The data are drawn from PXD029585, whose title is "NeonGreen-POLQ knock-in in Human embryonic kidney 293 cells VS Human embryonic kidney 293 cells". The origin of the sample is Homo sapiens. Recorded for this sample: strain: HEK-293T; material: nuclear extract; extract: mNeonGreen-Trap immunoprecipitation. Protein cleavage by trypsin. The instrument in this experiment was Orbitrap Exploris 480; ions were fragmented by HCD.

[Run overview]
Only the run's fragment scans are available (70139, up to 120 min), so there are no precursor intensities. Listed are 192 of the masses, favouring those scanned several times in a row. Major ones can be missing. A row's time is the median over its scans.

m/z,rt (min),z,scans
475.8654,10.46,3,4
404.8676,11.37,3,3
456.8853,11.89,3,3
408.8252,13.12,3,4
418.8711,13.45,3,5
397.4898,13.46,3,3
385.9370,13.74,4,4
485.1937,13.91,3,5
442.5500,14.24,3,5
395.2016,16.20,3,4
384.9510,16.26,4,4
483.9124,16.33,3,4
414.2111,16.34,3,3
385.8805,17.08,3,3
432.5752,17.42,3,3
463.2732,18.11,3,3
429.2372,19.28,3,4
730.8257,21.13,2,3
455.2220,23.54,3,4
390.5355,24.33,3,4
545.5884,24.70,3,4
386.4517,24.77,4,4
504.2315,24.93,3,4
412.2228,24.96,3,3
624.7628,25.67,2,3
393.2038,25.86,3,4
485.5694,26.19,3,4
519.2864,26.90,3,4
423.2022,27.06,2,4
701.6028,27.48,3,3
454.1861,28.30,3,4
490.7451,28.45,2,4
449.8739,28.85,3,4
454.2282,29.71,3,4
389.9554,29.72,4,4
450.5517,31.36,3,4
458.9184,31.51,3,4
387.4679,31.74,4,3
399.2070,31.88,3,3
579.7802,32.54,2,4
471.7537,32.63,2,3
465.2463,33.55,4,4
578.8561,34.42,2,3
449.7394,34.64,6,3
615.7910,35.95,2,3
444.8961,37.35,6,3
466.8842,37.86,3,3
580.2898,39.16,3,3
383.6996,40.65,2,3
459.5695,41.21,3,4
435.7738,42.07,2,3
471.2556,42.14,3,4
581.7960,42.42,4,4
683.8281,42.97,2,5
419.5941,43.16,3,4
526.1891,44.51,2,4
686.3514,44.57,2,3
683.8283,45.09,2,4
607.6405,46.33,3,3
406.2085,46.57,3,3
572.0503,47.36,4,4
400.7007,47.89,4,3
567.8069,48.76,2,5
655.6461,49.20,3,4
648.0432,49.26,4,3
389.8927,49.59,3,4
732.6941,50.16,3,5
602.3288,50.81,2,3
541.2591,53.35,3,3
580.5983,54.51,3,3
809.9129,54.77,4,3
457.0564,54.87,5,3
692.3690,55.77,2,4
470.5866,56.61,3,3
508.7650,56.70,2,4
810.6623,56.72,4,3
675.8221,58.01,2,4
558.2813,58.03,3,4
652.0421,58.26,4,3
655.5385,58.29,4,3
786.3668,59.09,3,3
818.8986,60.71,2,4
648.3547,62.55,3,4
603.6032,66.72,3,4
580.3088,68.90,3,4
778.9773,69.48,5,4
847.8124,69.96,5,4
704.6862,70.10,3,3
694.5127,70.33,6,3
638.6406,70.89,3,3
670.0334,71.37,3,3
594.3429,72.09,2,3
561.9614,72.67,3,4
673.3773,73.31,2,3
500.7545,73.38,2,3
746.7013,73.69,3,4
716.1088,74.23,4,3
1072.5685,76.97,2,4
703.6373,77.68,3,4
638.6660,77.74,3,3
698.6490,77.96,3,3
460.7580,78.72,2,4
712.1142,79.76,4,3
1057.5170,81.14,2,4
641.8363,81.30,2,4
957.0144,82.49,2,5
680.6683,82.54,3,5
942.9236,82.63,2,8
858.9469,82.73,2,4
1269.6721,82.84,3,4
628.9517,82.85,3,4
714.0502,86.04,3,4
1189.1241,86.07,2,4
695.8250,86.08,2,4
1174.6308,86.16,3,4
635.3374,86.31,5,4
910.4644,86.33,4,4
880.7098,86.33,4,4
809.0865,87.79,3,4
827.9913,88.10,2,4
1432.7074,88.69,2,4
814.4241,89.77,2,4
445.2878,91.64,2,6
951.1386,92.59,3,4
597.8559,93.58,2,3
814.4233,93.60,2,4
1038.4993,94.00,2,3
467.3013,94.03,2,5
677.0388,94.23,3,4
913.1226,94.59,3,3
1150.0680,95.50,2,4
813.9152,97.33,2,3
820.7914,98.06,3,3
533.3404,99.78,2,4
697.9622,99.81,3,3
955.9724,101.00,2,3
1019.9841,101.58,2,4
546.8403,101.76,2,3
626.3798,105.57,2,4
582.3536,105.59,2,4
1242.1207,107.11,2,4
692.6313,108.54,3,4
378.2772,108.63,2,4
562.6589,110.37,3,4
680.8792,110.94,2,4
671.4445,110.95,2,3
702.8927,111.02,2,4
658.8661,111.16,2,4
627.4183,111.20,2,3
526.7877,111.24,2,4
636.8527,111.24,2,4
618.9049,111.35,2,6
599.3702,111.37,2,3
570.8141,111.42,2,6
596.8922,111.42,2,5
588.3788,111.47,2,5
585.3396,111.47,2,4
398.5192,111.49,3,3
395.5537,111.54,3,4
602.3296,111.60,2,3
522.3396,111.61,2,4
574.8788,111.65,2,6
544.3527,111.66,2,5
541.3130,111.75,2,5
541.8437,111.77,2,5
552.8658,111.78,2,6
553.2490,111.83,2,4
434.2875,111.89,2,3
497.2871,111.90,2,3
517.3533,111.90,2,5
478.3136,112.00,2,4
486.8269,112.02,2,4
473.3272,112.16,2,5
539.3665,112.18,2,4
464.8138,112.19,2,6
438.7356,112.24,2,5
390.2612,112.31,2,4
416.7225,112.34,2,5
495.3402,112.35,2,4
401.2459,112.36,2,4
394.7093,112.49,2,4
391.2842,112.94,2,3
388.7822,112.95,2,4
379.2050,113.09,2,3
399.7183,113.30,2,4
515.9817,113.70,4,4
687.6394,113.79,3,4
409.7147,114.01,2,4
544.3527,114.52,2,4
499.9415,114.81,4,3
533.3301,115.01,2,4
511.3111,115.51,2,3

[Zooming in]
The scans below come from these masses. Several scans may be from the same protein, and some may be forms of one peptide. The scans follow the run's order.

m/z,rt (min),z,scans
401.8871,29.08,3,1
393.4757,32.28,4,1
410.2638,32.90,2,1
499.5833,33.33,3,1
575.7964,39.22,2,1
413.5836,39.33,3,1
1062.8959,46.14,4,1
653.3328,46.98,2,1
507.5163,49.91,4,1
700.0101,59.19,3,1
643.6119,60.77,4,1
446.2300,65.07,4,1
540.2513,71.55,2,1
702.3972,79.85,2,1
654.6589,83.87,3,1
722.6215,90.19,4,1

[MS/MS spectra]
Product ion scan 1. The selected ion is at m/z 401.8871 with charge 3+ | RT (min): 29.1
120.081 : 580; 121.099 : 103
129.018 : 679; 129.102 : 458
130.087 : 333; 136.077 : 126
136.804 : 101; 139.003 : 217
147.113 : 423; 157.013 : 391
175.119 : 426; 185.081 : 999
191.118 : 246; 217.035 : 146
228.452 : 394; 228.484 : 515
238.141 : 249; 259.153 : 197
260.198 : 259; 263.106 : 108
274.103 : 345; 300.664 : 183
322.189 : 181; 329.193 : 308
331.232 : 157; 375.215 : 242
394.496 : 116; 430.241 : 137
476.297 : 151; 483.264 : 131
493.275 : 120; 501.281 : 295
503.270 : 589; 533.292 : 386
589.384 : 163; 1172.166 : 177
ID: AFRQPASDALK
Est. probability: 0.99
Fragment annotation: b(4) = 503.270 | imm. F = 120.081 | y(1)-H2O = 129.102 | y(1) = 147.113 | y(5) = 533.292 | internal ASD = 274.103 | y(1)-NH3 = 130.087 | y(2) = 260.198 | a(2) = 191.118 | b(3) = 375.215 | b(5)++ = 300.664 | y(3) = 331.232 | y(9)++ = 493.275
Likely interfering peptide: KPHIIIATPGR/3 at m/z 401.58, with y(1) = 175.119 | y(3) = 329.193 | y(4) = 430.241 | b(4) = 476.297 | y(5) = 501.281 | b(5) = 589.384

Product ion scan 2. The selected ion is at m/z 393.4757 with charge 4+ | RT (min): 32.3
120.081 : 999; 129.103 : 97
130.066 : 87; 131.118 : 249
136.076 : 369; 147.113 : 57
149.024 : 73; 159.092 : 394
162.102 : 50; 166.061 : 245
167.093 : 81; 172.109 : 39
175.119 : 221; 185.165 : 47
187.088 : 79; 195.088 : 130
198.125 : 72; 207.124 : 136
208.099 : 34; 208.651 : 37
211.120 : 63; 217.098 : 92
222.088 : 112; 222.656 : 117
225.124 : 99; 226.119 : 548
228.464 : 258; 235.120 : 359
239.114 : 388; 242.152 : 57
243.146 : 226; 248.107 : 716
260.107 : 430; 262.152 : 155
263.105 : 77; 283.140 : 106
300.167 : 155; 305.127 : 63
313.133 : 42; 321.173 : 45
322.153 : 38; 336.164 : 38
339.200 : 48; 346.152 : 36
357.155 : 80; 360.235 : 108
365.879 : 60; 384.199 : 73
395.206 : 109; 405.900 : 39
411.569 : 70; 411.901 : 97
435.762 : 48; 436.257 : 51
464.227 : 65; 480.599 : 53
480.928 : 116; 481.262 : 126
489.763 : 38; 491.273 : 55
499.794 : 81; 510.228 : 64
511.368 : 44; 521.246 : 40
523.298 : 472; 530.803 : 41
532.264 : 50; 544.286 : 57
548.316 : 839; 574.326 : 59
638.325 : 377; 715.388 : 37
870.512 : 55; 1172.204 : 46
ID: LQPHPQLSPEIRR
Est. probability: 0.99
Fragment annotation: y(9)++ = 548.316 | y(1) = 175.119 | y(3)++ = 222.656 | b(2)-NH3 = 225.124 | y(10)+++ isotope = 411.901 | y(8)++ = 499.794 | y(10)+++ = 411.569 | y(9)+++ = 365.879 | b(2) = 242.152 | y(7) = 870.512 | y(8)-NH3++ = 491.273 | b(3) = 339.200 | y(7)++ = 435.762

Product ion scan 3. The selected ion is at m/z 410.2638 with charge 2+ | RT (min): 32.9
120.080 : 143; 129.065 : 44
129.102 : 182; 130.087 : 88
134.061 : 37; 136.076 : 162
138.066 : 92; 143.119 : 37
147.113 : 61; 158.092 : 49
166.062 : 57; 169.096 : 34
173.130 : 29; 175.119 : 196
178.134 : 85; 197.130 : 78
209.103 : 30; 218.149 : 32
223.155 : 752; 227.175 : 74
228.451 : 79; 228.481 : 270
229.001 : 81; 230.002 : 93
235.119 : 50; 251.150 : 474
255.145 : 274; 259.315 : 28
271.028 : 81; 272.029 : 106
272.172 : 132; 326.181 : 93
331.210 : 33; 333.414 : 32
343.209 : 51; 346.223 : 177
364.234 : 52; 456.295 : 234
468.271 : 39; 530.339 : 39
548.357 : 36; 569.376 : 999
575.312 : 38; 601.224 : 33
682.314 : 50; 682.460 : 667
ID: HLLLPAR
Est. probability: 0.85
Close rivals: HLLLAPR, probability 0.15
The order of two neighbouring residues is in doubt.
Fragment annotation (best match): y(5) = 569.376 | a(2) = 223.155 | y(6) = 682.460 | b(2) = 251.150 | y(4) = 456.295 | y(1) = 175.119 | b(3)-H2O = 346.223 | y(3)-NH3 = 326.181 | internal LL = 227.175 | b(3) = 364.234 | y(3) = 343.209 | y(1)-NH3 = 158.092 | internal PA = 169.096

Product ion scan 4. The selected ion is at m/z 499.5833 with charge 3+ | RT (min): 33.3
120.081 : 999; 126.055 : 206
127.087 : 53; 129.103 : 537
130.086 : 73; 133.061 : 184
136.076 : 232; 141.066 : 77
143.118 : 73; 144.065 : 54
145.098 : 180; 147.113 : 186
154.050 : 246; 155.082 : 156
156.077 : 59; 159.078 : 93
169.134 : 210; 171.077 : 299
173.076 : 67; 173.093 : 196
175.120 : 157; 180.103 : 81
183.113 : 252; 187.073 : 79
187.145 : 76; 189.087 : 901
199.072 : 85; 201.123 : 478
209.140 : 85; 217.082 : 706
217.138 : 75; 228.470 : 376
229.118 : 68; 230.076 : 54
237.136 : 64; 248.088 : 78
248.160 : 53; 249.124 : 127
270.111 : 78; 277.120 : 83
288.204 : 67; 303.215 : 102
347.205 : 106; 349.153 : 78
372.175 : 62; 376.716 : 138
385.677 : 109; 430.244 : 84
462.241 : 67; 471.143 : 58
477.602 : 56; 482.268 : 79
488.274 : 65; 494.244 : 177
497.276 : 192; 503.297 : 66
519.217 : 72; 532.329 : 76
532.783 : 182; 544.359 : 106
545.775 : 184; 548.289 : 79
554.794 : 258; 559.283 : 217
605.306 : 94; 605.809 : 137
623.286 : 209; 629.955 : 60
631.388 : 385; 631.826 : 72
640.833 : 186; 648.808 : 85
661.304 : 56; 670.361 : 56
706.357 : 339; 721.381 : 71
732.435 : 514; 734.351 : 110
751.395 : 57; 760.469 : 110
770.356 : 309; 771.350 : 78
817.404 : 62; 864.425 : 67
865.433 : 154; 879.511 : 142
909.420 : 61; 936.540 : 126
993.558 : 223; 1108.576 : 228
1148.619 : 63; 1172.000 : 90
ID: SEATDGGFTSQIRK
Est. probability: 0.99
Fragment annotation: imm. F = 120.081 | a(2) = 189.087 | b(2) = 217.082 | y(1)-H2O = 129.103 | y(6) = 732.435 | y(5) = 631.388 | y(10)++ = 554.794 | y(10) = 1108.576 | y(9) = 993.558 | y(9)++ = 497.276 | y(1) = 147.113 | y(12)++ = 640.833 | y(10)-H2O++ = 545.775 | y(7) = 879.511 | y(11)++ isotope = 605.809 | y(8) = 936.540 | y(4) = 544.359 | y(2) = 303.215 | y(11)++ = 605.306 | b(2)-H2O = 199.072 | b(3)-H2O = 270.111 | y(1)-NH3 = 130.086 | y(12)-H2O++ = 631.826 | y(9)-H2O++ = 488.274 | internal DGG = 230.076
Likely interfering peptide: EVFEM[Oxidation]ATR/2 at m/z 499.73, with y(1) = 175.120 | b(2) = 229.118 | y(3) = 347.205 | y(4) = 494.244 | y(5) = 623.286 | y(6) = 770.356

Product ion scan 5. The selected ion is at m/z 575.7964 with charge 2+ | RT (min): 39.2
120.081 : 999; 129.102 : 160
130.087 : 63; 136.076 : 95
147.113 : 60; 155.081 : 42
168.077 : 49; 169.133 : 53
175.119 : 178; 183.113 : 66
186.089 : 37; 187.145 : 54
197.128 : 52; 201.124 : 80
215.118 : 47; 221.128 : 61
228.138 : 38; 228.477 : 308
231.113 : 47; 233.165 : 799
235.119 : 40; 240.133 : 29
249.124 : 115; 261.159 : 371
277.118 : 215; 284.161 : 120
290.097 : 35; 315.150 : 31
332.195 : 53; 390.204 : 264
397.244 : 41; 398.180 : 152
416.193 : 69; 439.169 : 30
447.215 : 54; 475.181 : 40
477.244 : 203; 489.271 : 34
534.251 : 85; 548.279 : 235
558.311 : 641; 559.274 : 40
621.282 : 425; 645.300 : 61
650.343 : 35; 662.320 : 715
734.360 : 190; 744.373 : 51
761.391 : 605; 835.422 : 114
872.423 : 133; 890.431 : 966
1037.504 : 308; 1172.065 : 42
ID: IFEVNASSQR
Est. probability: 0.99
Fragment annotation: imm. F = 120.081 | y(8) = 890.431 | a(2) = 233.165 | y(6) = 662.320 | b(7) = 761.391 | b(2) = 261.159 | y(9) = 1037.504 | b(3) = 390.204 | y(5) = 548.279 | internal FE = 277.118 | y(4) = 477.244 | y(1) = 175.119 | y(8)-H2O = 872.423 | internal FE-CO = 249.124 | y(6)-NH3 = 645.300 | y(7)-NH3 = 744.373 | internal NA = 186.089 | b(4) = 489.271

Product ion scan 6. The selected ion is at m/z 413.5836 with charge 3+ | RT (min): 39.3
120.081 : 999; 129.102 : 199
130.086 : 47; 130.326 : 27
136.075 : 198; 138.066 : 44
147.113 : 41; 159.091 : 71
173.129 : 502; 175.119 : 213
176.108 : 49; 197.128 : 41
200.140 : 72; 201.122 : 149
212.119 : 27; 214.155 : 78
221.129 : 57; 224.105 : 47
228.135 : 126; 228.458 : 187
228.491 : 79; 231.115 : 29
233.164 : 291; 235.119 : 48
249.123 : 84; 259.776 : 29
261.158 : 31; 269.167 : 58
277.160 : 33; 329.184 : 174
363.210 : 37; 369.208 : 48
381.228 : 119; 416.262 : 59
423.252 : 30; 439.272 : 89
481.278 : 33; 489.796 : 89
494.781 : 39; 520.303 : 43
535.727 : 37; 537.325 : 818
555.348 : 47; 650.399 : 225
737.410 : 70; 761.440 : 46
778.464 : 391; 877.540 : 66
ID: LFTVQIPHKR
Est. probability: 0.99
Fragment annotation: imm. F = 120.081 | y(4) = 537.325 | internal TV-CO = 173.129 | y(6) = 778.464 | a(2) = 233.164 | y(1) = 175.119 | internal TVQ = 329.184 | internal TV = 201.122 | internal VQ = 228.135 | y(6)-NH3++ = 381.228 | y(7)++ = 439.272 | y(8)++ = 489.796 | internal FT = 249.123 | internal VQ-CO = 200.140 | y(7) = 877.540 | y(4)++ = 269.167 | internal FT-CO = 221.129 | internal PH = 235.119 | y(6)-NH3 = 761.440 | y(4)-NH3 = 520.303 | y(8)-NH3++ = 481.278 | b(2) = 261.158 | internal FT-H2O = 231.115

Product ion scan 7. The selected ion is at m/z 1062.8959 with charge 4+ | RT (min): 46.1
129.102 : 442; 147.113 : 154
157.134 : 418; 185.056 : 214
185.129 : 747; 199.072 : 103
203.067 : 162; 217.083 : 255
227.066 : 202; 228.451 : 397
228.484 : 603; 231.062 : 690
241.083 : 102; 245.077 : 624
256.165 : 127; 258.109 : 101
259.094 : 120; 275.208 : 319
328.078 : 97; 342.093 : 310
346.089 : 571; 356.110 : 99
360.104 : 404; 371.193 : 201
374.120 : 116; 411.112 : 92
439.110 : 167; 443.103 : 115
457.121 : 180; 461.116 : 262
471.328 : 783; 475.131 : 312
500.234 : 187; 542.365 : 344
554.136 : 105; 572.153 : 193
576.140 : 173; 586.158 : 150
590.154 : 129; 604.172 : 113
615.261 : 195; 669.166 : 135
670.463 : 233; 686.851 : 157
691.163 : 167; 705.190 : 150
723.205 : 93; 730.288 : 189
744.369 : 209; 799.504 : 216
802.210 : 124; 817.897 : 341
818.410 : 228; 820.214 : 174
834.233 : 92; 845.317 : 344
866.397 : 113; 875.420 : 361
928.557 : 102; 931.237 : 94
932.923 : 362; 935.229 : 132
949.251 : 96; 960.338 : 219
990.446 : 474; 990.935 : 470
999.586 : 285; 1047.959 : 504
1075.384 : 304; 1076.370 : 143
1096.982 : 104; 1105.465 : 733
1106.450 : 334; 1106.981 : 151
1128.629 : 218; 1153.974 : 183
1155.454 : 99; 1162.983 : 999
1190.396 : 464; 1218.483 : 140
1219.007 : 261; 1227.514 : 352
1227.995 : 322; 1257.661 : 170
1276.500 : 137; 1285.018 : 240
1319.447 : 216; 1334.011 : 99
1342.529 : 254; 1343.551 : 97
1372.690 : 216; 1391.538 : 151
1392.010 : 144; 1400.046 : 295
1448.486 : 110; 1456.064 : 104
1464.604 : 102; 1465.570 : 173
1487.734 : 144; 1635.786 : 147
ID: unknown

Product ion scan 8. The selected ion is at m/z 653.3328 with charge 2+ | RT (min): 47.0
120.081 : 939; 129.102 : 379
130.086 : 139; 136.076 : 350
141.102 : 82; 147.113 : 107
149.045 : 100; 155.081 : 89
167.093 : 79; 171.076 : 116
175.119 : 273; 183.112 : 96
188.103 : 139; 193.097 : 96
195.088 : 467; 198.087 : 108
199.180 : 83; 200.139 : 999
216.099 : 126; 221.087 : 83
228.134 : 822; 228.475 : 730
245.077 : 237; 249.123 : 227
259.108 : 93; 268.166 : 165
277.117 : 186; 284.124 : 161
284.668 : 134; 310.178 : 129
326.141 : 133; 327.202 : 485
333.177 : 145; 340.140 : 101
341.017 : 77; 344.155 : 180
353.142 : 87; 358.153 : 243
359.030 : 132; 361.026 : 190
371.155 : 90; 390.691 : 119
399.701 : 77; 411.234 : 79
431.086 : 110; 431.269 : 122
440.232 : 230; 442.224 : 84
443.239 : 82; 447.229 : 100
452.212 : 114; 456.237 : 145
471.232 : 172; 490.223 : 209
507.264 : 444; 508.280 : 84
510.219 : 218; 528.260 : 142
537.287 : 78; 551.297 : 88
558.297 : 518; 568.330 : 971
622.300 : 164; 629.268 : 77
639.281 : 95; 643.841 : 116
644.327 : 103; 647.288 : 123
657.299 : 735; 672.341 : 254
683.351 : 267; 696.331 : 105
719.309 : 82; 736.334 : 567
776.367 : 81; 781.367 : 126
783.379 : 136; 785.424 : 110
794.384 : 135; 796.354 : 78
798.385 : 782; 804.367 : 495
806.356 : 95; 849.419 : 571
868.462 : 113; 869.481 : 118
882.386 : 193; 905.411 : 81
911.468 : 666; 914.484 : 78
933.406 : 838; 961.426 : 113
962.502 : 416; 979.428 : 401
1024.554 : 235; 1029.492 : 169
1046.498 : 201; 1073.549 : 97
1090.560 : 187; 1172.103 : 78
ID: NTQLINDGFQR
Est. probability: 0.99
Fragment annotation: imm. F = 120.081 | y(7) = 849.419 | y(6) = 736.334 | y(4) = 507.264 | y(8) = 962.502 | y(1) = 175.119 | y(9) = 1090.560 | b(3) = 344.155 | a(2) = 188.103 | b(3)-H2O = 326.141 | b(2) = 216.099 | b(2)-H2O = 198.087 | prec-H2O++ = 644.327 | y(6)-NH3 = 719.309
Likely interfering peptide: EFDELNPSAQR/2 at m/z 653.31, with b(2) = 277.117 | y(5) = 558.297 | y(6) = 672.341 | y(7) = 785.424 | y(9) = 1029.492

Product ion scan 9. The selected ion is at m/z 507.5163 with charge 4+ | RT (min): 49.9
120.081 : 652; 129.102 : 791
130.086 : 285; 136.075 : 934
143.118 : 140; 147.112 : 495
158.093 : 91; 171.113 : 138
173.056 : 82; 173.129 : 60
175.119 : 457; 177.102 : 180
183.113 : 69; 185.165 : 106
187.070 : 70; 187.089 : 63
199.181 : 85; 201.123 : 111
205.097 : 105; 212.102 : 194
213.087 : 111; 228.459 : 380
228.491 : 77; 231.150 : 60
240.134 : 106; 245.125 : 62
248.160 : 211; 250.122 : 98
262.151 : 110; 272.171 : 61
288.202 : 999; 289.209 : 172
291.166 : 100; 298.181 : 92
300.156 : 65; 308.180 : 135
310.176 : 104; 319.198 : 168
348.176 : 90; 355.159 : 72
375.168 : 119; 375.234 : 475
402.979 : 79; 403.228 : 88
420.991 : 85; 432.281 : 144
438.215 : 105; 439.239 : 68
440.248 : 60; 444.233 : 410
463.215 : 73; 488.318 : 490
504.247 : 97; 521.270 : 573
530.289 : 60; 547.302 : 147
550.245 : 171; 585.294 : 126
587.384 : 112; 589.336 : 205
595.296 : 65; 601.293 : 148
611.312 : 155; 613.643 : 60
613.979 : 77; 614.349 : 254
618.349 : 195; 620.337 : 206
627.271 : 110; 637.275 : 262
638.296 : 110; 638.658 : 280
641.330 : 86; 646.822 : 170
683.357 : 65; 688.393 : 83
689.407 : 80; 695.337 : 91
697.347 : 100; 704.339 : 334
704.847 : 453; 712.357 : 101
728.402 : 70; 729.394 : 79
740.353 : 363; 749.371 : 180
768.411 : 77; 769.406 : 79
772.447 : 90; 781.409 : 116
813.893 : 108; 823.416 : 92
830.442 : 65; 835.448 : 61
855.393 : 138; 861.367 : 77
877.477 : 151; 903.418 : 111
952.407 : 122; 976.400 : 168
ID: no reliable match

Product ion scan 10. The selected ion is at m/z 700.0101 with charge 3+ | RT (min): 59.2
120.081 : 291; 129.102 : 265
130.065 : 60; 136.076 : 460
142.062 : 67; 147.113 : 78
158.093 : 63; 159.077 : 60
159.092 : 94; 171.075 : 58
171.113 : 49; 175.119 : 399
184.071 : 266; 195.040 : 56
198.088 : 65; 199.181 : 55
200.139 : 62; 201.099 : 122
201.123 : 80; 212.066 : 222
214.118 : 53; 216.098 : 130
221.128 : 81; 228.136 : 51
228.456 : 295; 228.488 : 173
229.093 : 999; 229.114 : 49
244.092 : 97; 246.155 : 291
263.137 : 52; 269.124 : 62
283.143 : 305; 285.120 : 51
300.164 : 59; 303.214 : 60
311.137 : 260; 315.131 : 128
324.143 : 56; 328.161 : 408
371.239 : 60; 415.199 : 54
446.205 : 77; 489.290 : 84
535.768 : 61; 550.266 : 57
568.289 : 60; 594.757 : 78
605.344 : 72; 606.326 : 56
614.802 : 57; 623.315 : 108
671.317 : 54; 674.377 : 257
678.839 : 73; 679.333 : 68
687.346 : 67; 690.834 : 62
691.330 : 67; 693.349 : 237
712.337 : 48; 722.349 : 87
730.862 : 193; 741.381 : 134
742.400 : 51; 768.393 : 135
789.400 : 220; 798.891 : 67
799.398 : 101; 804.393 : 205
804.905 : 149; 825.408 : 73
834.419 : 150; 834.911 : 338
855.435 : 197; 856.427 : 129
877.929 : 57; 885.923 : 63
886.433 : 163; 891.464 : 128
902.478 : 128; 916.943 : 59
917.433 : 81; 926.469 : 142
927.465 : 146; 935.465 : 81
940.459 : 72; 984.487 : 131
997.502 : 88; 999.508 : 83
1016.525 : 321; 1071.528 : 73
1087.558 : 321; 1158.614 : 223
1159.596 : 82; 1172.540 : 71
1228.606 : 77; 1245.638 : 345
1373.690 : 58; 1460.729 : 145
ID: NNVYFSQSAANLDNAWKR
Est. probability: 0.99
Fragment annotation: b(2) = 229.093 | imm. Y = 136.076 | b(3) = 328.161 | y(1) = 175.119 | y(11) = 1245.638 | y(8) = 1016.525 | y(9) = 1087.558 | imm. F = 120.081 | b(3)-NH3 = 311.137 | y(5) = 674.377 | y(10) = 1158.614 | b(2)-NH3 = 212.066 | y(6) = 789.400 | y(14)++ = 804.393 | y(13)++ = 730.862 | y(13) = 1460.729 | y(16)-H2O++ = 926.469 | internal SQ = 216.098 | y(7) = 902.478 | a(2) = 201.099 | y(11)++ = 623.315 | imm. W = 159.092 | y(13)-NH3++ = 722.349 | y(3) = 489.290 | y(8)-NH3 = 999.508 | y(16)++ = 935.465 | y(11)-NH3 = 1228.606 | y(12)-NH3++ = 678.839 | y(12)++ = 687.346 | internal SQ-H2O = 198.088 | y(1)-NH3 = 158.093 | y(15)++ = 885.923 | internal NL-CO = 200.139 | y(9)-NH3++ = 535.768 | internal SA = 159.077 | y(2) = 303.214 | a(3) = 300.164 | y(12) = 1373.690 | y(11)-NH3++ = 614.802 | internal NV = 214.118 | internal VY = 263.137 | internal NL = 228.136

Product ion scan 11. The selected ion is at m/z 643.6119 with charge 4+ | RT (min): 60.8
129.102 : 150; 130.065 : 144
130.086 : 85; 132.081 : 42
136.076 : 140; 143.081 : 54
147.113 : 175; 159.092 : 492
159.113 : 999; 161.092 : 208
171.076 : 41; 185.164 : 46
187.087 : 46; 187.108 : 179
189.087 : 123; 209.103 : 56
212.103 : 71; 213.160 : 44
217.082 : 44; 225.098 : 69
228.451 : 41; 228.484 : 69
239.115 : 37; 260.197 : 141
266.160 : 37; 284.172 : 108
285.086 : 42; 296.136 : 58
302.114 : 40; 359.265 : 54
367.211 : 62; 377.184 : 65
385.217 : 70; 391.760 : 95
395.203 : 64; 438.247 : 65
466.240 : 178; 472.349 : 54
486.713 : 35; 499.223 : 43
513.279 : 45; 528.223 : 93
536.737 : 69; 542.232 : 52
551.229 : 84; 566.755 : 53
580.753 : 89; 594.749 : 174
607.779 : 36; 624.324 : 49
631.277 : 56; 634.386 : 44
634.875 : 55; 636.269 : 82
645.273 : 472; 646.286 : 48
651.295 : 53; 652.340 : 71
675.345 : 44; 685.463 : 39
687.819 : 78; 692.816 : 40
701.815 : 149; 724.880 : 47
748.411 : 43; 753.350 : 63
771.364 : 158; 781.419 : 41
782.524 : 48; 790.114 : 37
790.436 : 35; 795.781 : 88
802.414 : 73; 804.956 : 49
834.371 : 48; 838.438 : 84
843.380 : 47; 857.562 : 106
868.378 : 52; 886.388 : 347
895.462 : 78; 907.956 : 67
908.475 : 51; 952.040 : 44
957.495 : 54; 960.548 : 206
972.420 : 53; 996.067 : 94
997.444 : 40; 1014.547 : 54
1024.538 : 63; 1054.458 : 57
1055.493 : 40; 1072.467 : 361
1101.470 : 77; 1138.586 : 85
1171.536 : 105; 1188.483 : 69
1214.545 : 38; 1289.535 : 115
ID: SVGLSHAPTLLGRPSSDNPNVLVLK
Est. probability: 0.99
Fragment annotation: a(2) = 159.113 | y(18)++ = 960.548 | b(2) = 187.108 | y(1) = 147.113 | y(1)-H2O = 129.102 | y(2) = 260.197 | y(7)++ = 391.760 | y(19)++ = 996.067 | y(23)+++ = 795.781 | y(1)-NH3 = 130.086 | b(17)++ = 838.438 | b(18)++ = 895.462 | b(7) = 652.340 | internal GLSH = 395.203 | internal SHA = 296.136 | y(4) = 472.349 | y(3) = 359.265 | y(15)++ = 804.956 | y(18)-NH3++ = 952.040 | y(14)++ = 748.411 | y(6) = 685.463

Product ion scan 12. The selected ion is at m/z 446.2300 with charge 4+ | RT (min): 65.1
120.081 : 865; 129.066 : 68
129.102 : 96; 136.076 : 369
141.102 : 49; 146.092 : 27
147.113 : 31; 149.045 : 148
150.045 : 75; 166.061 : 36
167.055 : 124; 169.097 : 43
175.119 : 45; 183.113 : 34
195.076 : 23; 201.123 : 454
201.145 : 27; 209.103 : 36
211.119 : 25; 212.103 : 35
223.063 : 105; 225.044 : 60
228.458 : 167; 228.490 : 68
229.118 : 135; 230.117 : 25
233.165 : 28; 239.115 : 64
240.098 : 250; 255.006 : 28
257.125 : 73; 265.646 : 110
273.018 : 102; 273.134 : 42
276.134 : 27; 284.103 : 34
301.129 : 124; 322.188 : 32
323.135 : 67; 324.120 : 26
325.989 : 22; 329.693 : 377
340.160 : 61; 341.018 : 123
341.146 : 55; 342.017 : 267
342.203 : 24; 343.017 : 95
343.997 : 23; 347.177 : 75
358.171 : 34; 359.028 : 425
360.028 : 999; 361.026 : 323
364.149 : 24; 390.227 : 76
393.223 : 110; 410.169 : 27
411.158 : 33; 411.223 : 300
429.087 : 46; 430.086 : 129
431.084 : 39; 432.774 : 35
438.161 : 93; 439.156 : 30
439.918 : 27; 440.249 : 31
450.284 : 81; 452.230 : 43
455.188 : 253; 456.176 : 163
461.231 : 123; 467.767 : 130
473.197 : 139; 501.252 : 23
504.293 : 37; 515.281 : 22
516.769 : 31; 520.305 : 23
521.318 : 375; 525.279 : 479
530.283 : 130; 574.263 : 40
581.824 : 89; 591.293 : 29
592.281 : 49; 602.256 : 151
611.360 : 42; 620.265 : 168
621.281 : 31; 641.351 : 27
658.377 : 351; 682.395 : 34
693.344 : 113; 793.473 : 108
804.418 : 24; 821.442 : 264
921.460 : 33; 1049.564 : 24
ID: QQTDFLDIYHAFRK
Est. probability: 0.99
Fragment annotation: imm. F = 120.081 | y(8)++ = 525.279 | internal LD-CO = 201.123 | y(5)++ = 329.693 | y(4) = 521.318 | imm. Y = 136.076 | y(5) = 658.377 | y(6)++ = 411.223 | y(6) = 821.442 | b(4)-H2O = 455.188 | b(2)-NH3 = 240.098 | b(5) = 620.265 | b(4)-NH3 = 456.176 | b(5)-H2O = 602.256 | b(4) = 473.197 | internal LD = 229.118 | y(7)++ = 467.767 | internal YH = 301.129 | y(1)-H2O = 129.102 | y(9)++ = 581.824 | y(3) = 450.284 | b(2) = 257.125 | b(2)-H2O = 239.115 | b(3)-H2O = 340.160 | b(3)-NH3 = 341.146 | internal YH-CO = 273.134 | y(4)-NH3 = 504.293 | internal HA = 209.103 | b(3) = 358.171 | y(8)-NH3++ = 516.769 | y(1) = 147.113 | y(5)-NH3 = 641.351 | internal TDF = 364.149 | internal LDI = 342.203 | y(6)-NH3 = 804.418 | y(8) = 1049.564

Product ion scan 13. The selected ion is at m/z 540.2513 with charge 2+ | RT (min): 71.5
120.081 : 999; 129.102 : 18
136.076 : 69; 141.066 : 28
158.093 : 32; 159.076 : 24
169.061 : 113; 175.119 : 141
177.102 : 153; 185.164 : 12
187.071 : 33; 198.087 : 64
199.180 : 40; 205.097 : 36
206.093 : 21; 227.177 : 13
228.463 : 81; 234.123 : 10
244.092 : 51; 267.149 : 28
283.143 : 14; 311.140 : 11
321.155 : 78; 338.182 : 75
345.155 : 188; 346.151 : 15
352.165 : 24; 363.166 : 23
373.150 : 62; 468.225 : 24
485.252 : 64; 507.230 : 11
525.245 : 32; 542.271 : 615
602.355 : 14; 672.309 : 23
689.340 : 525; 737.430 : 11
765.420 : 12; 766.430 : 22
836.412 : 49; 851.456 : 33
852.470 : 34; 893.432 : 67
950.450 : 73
ID: EGGFFGFYR
Est. probability: 0.99
Fragment annotation: imm. F = 120.081 | y(4) = 542.271 | y(5) = 689.340 | internal GF-CO = 177.102 | y(1) = 175.119 | b(2)-H2O = 169.061 | y(2)-NH3 = 321.155 | y(2) = 338.182 | y(8) = 950.450 | imm. Y = 136.076 | y(7) = 893.432 | y(3) = 485.252 | b(4)-H2O = 373.150 | b(3) = 244.092 | y(6) = 836.412 | internal GF = 205.097 | b(2) = 187.071 | y(1)-NH3 = 158.093 | y(4)-NH3 = 525.245 | y(3)-NH3 = 468.225 | a(2) = 159.076 | internal GFF = 352.165 | y(5)-NH3 = 672.309 | internal FY-CO = 283.143 | internal FY = 311.140

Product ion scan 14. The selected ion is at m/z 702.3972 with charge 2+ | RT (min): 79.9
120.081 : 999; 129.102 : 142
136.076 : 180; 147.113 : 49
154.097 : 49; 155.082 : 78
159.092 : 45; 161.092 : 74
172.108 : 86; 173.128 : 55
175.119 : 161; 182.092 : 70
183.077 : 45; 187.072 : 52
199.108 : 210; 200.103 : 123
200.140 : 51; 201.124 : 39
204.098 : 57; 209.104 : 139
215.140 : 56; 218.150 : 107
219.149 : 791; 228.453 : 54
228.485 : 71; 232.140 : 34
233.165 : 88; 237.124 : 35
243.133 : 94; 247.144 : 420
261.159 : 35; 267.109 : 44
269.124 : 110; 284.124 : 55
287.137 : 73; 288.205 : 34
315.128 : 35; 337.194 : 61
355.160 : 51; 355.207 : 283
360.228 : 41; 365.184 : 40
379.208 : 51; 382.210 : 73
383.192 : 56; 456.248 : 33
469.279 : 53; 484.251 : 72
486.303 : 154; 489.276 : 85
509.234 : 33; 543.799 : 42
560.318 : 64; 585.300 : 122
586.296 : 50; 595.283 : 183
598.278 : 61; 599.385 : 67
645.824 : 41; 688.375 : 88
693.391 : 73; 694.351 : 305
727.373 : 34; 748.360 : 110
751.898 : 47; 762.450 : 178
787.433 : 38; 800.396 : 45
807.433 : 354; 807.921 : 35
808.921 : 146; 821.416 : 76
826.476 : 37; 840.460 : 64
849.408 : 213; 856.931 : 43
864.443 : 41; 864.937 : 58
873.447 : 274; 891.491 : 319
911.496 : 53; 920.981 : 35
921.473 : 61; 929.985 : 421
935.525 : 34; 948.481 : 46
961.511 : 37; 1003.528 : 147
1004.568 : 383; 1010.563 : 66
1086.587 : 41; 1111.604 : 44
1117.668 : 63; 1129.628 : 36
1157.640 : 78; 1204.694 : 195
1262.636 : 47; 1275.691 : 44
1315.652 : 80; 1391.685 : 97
ID: QASIIEYLPTLR
Est. probability: 0.99
Fragment annotation: y(8) = 1004.568 | y(7) = 891.491 | y(10) = 1204.694 | imm. Y = 136.076 | y(6) = 762.450 | y(1) = 175.119 | y(4) = 486.303 | b(2) = 200.103 | b(3)-H2O = 269.124 | a(2) = 172.108 | b(4)-H2O = 382.210 | prec-H2O++ = 693.391 | b(3) = 287.137 | b(2)-H2O = 182.092 | y(5) = 599.385 | y(9) = 1117.668 | b(4)-NH3 = 383.192 | y(4)-NH3 = 469.279 | b(2)-NH3 = 183.077 | y(2) = 288.205
Likely interfering peptide: VFLENVIRDAVTYTEHAK/3 at m/z 702.37, with y(1) = 147.113 | y(2) = 218.150 | b(2) = 247.144 | y(3) = 355.207 | b(3) = 360.228 | y(4) = 484.251 | y(5) = 585.300 | y(6) = 748.360 | y(7) = 849.408 | y(8) = 948.481 | b(9) = 1086.587

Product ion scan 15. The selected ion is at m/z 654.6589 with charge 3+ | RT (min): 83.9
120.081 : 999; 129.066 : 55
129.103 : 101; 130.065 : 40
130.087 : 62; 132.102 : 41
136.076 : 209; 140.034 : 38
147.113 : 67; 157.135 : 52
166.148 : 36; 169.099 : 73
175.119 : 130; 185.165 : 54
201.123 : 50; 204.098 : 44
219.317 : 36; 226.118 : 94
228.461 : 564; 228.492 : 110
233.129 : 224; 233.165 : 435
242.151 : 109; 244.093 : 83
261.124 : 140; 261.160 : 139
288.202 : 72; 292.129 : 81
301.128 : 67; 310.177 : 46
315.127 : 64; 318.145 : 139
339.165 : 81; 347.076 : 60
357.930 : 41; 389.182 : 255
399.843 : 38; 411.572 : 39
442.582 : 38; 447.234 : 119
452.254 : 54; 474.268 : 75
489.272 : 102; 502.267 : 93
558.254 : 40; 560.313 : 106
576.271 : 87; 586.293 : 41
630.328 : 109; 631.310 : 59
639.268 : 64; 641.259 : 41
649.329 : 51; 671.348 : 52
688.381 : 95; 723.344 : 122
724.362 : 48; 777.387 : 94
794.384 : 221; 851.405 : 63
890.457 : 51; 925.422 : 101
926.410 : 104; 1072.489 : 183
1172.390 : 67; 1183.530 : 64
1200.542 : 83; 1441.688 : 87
ID: IFPYGAIQFMAFEHYK
Est. probability: 0.99
Fragment annotation: imm. F = 120.081 | a(2) = 233.165 | y(6)-NH3++ = 389.182 | internal PY-CO = 233.129 | y(6) = 794.384 | imm. Y = 136.076 | y(8) = 1072.489 | internal PY = 261.124 | b(2) = 261.160 | internal PYG = 318.145 | y(5) = 723.344 | y(3) = 447.234 | internal IQ = 242.151 | y(1)-H2O = 129.103 | y(7) = 925.422 | internal PYGAI = 502.267 | y(12) = 1441.688 | y(4) = 576.271 | y(9) = 1200.542 | internal YGA = 292.129 | internal HY = 301.128 | y(1) = 147.113 | y(9)-NH3 = 1183.530 | y(14)++ = 851.405 | y(1)-NH3 = 130.087 | internal GA = 129.066 | b(6) = 649.329 | y(2) = 310.177

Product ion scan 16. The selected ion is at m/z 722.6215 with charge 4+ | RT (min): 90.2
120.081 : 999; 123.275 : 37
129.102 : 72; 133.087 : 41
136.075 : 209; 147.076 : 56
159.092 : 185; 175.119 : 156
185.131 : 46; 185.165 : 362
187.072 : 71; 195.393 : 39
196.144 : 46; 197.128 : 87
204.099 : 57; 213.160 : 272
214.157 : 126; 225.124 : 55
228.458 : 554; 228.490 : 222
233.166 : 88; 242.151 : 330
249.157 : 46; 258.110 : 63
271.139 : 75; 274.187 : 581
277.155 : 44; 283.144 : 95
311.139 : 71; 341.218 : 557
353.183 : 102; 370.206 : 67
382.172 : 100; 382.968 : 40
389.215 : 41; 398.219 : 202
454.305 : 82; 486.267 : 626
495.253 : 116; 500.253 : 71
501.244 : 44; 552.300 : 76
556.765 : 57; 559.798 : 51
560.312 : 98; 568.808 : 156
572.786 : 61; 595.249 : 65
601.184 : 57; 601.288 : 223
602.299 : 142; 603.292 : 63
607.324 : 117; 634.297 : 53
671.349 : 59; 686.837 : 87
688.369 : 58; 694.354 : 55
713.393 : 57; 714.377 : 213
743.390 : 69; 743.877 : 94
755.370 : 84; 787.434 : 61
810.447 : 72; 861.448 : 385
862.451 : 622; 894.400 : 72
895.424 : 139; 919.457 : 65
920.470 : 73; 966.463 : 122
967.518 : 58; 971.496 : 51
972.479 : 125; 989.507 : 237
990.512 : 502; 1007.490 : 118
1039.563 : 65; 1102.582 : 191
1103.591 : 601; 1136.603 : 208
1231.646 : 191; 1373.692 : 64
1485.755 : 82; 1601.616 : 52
ID: FLHYFEGIHLDIPKETVNTLAADFP
Est. probability: 0.90
Fragment annotation: imm. F = 120.081 | b(8)-H2O = 989.507 | imm. Y = 136.075 | b(3) = 398.219 | b(8) = 1007.490 | b(8)-H2O++ = 495.253 | a(2) = 233.166 | b(11)++ = 686.837 | b(12) = 1485.755 | b(15)++ = 920.470 | b(7) = 894.400 | b(12)++ = 743.390 | b(9)++ = 572.786

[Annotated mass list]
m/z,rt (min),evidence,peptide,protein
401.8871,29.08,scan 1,AFRQPASDALK,ATAD5
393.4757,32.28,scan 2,LQPHPQLSPEIRR,BYSL
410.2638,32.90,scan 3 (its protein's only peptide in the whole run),HLLLPAR,DMPK (rests on one peptide)
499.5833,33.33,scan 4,SEATDGGFTSQIRK,ATAD5
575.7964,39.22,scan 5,IFEVNASSQR,ATAD5
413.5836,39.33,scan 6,LFTVQIPHKR,PREB
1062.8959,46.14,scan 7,unknown,-
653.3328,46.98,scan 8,NTQLINDGFQR,CASZ1
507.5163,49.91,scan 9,unknown,-
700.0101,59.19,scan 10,NNVYFSQSAANLDNAWKR,ATAD5
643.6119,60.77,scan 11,SVGLSHAPTLLGRPSSDNPNVLVLK,SLC25A16
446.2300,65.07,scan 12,QQTDFLDIYHAFRK,LETMD1
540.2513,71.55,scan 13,EGGFFGFYR,SLC25A16
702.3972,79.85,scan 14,QASIIEYLPTLR,ATAD5
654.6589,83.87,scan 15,IFPYGAIQFMAFEHYK,SLC25A16
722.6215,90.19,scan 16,FLHYFEGIHLDIPKETVNTLAADFP,ATAD5

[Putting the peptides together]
- Scans 1, 4, 5, 10, 14 and 16: 6 peptides of ATPase family AAA domain-containing protein 5 (ATAD5, Q96QE3). These scans cover residues 406-416, 679-692, 1153-1162, 1754-1771, 1791-1802 and 1820-1844 of its 1844 residues.
- Scans 11, 13 and 15: 3 peptides of Solute carrier family 25 member 16 (SLC25A16, P16260). These scans cover residues 103-118, 182-190 and 215-239 of its 332 residues.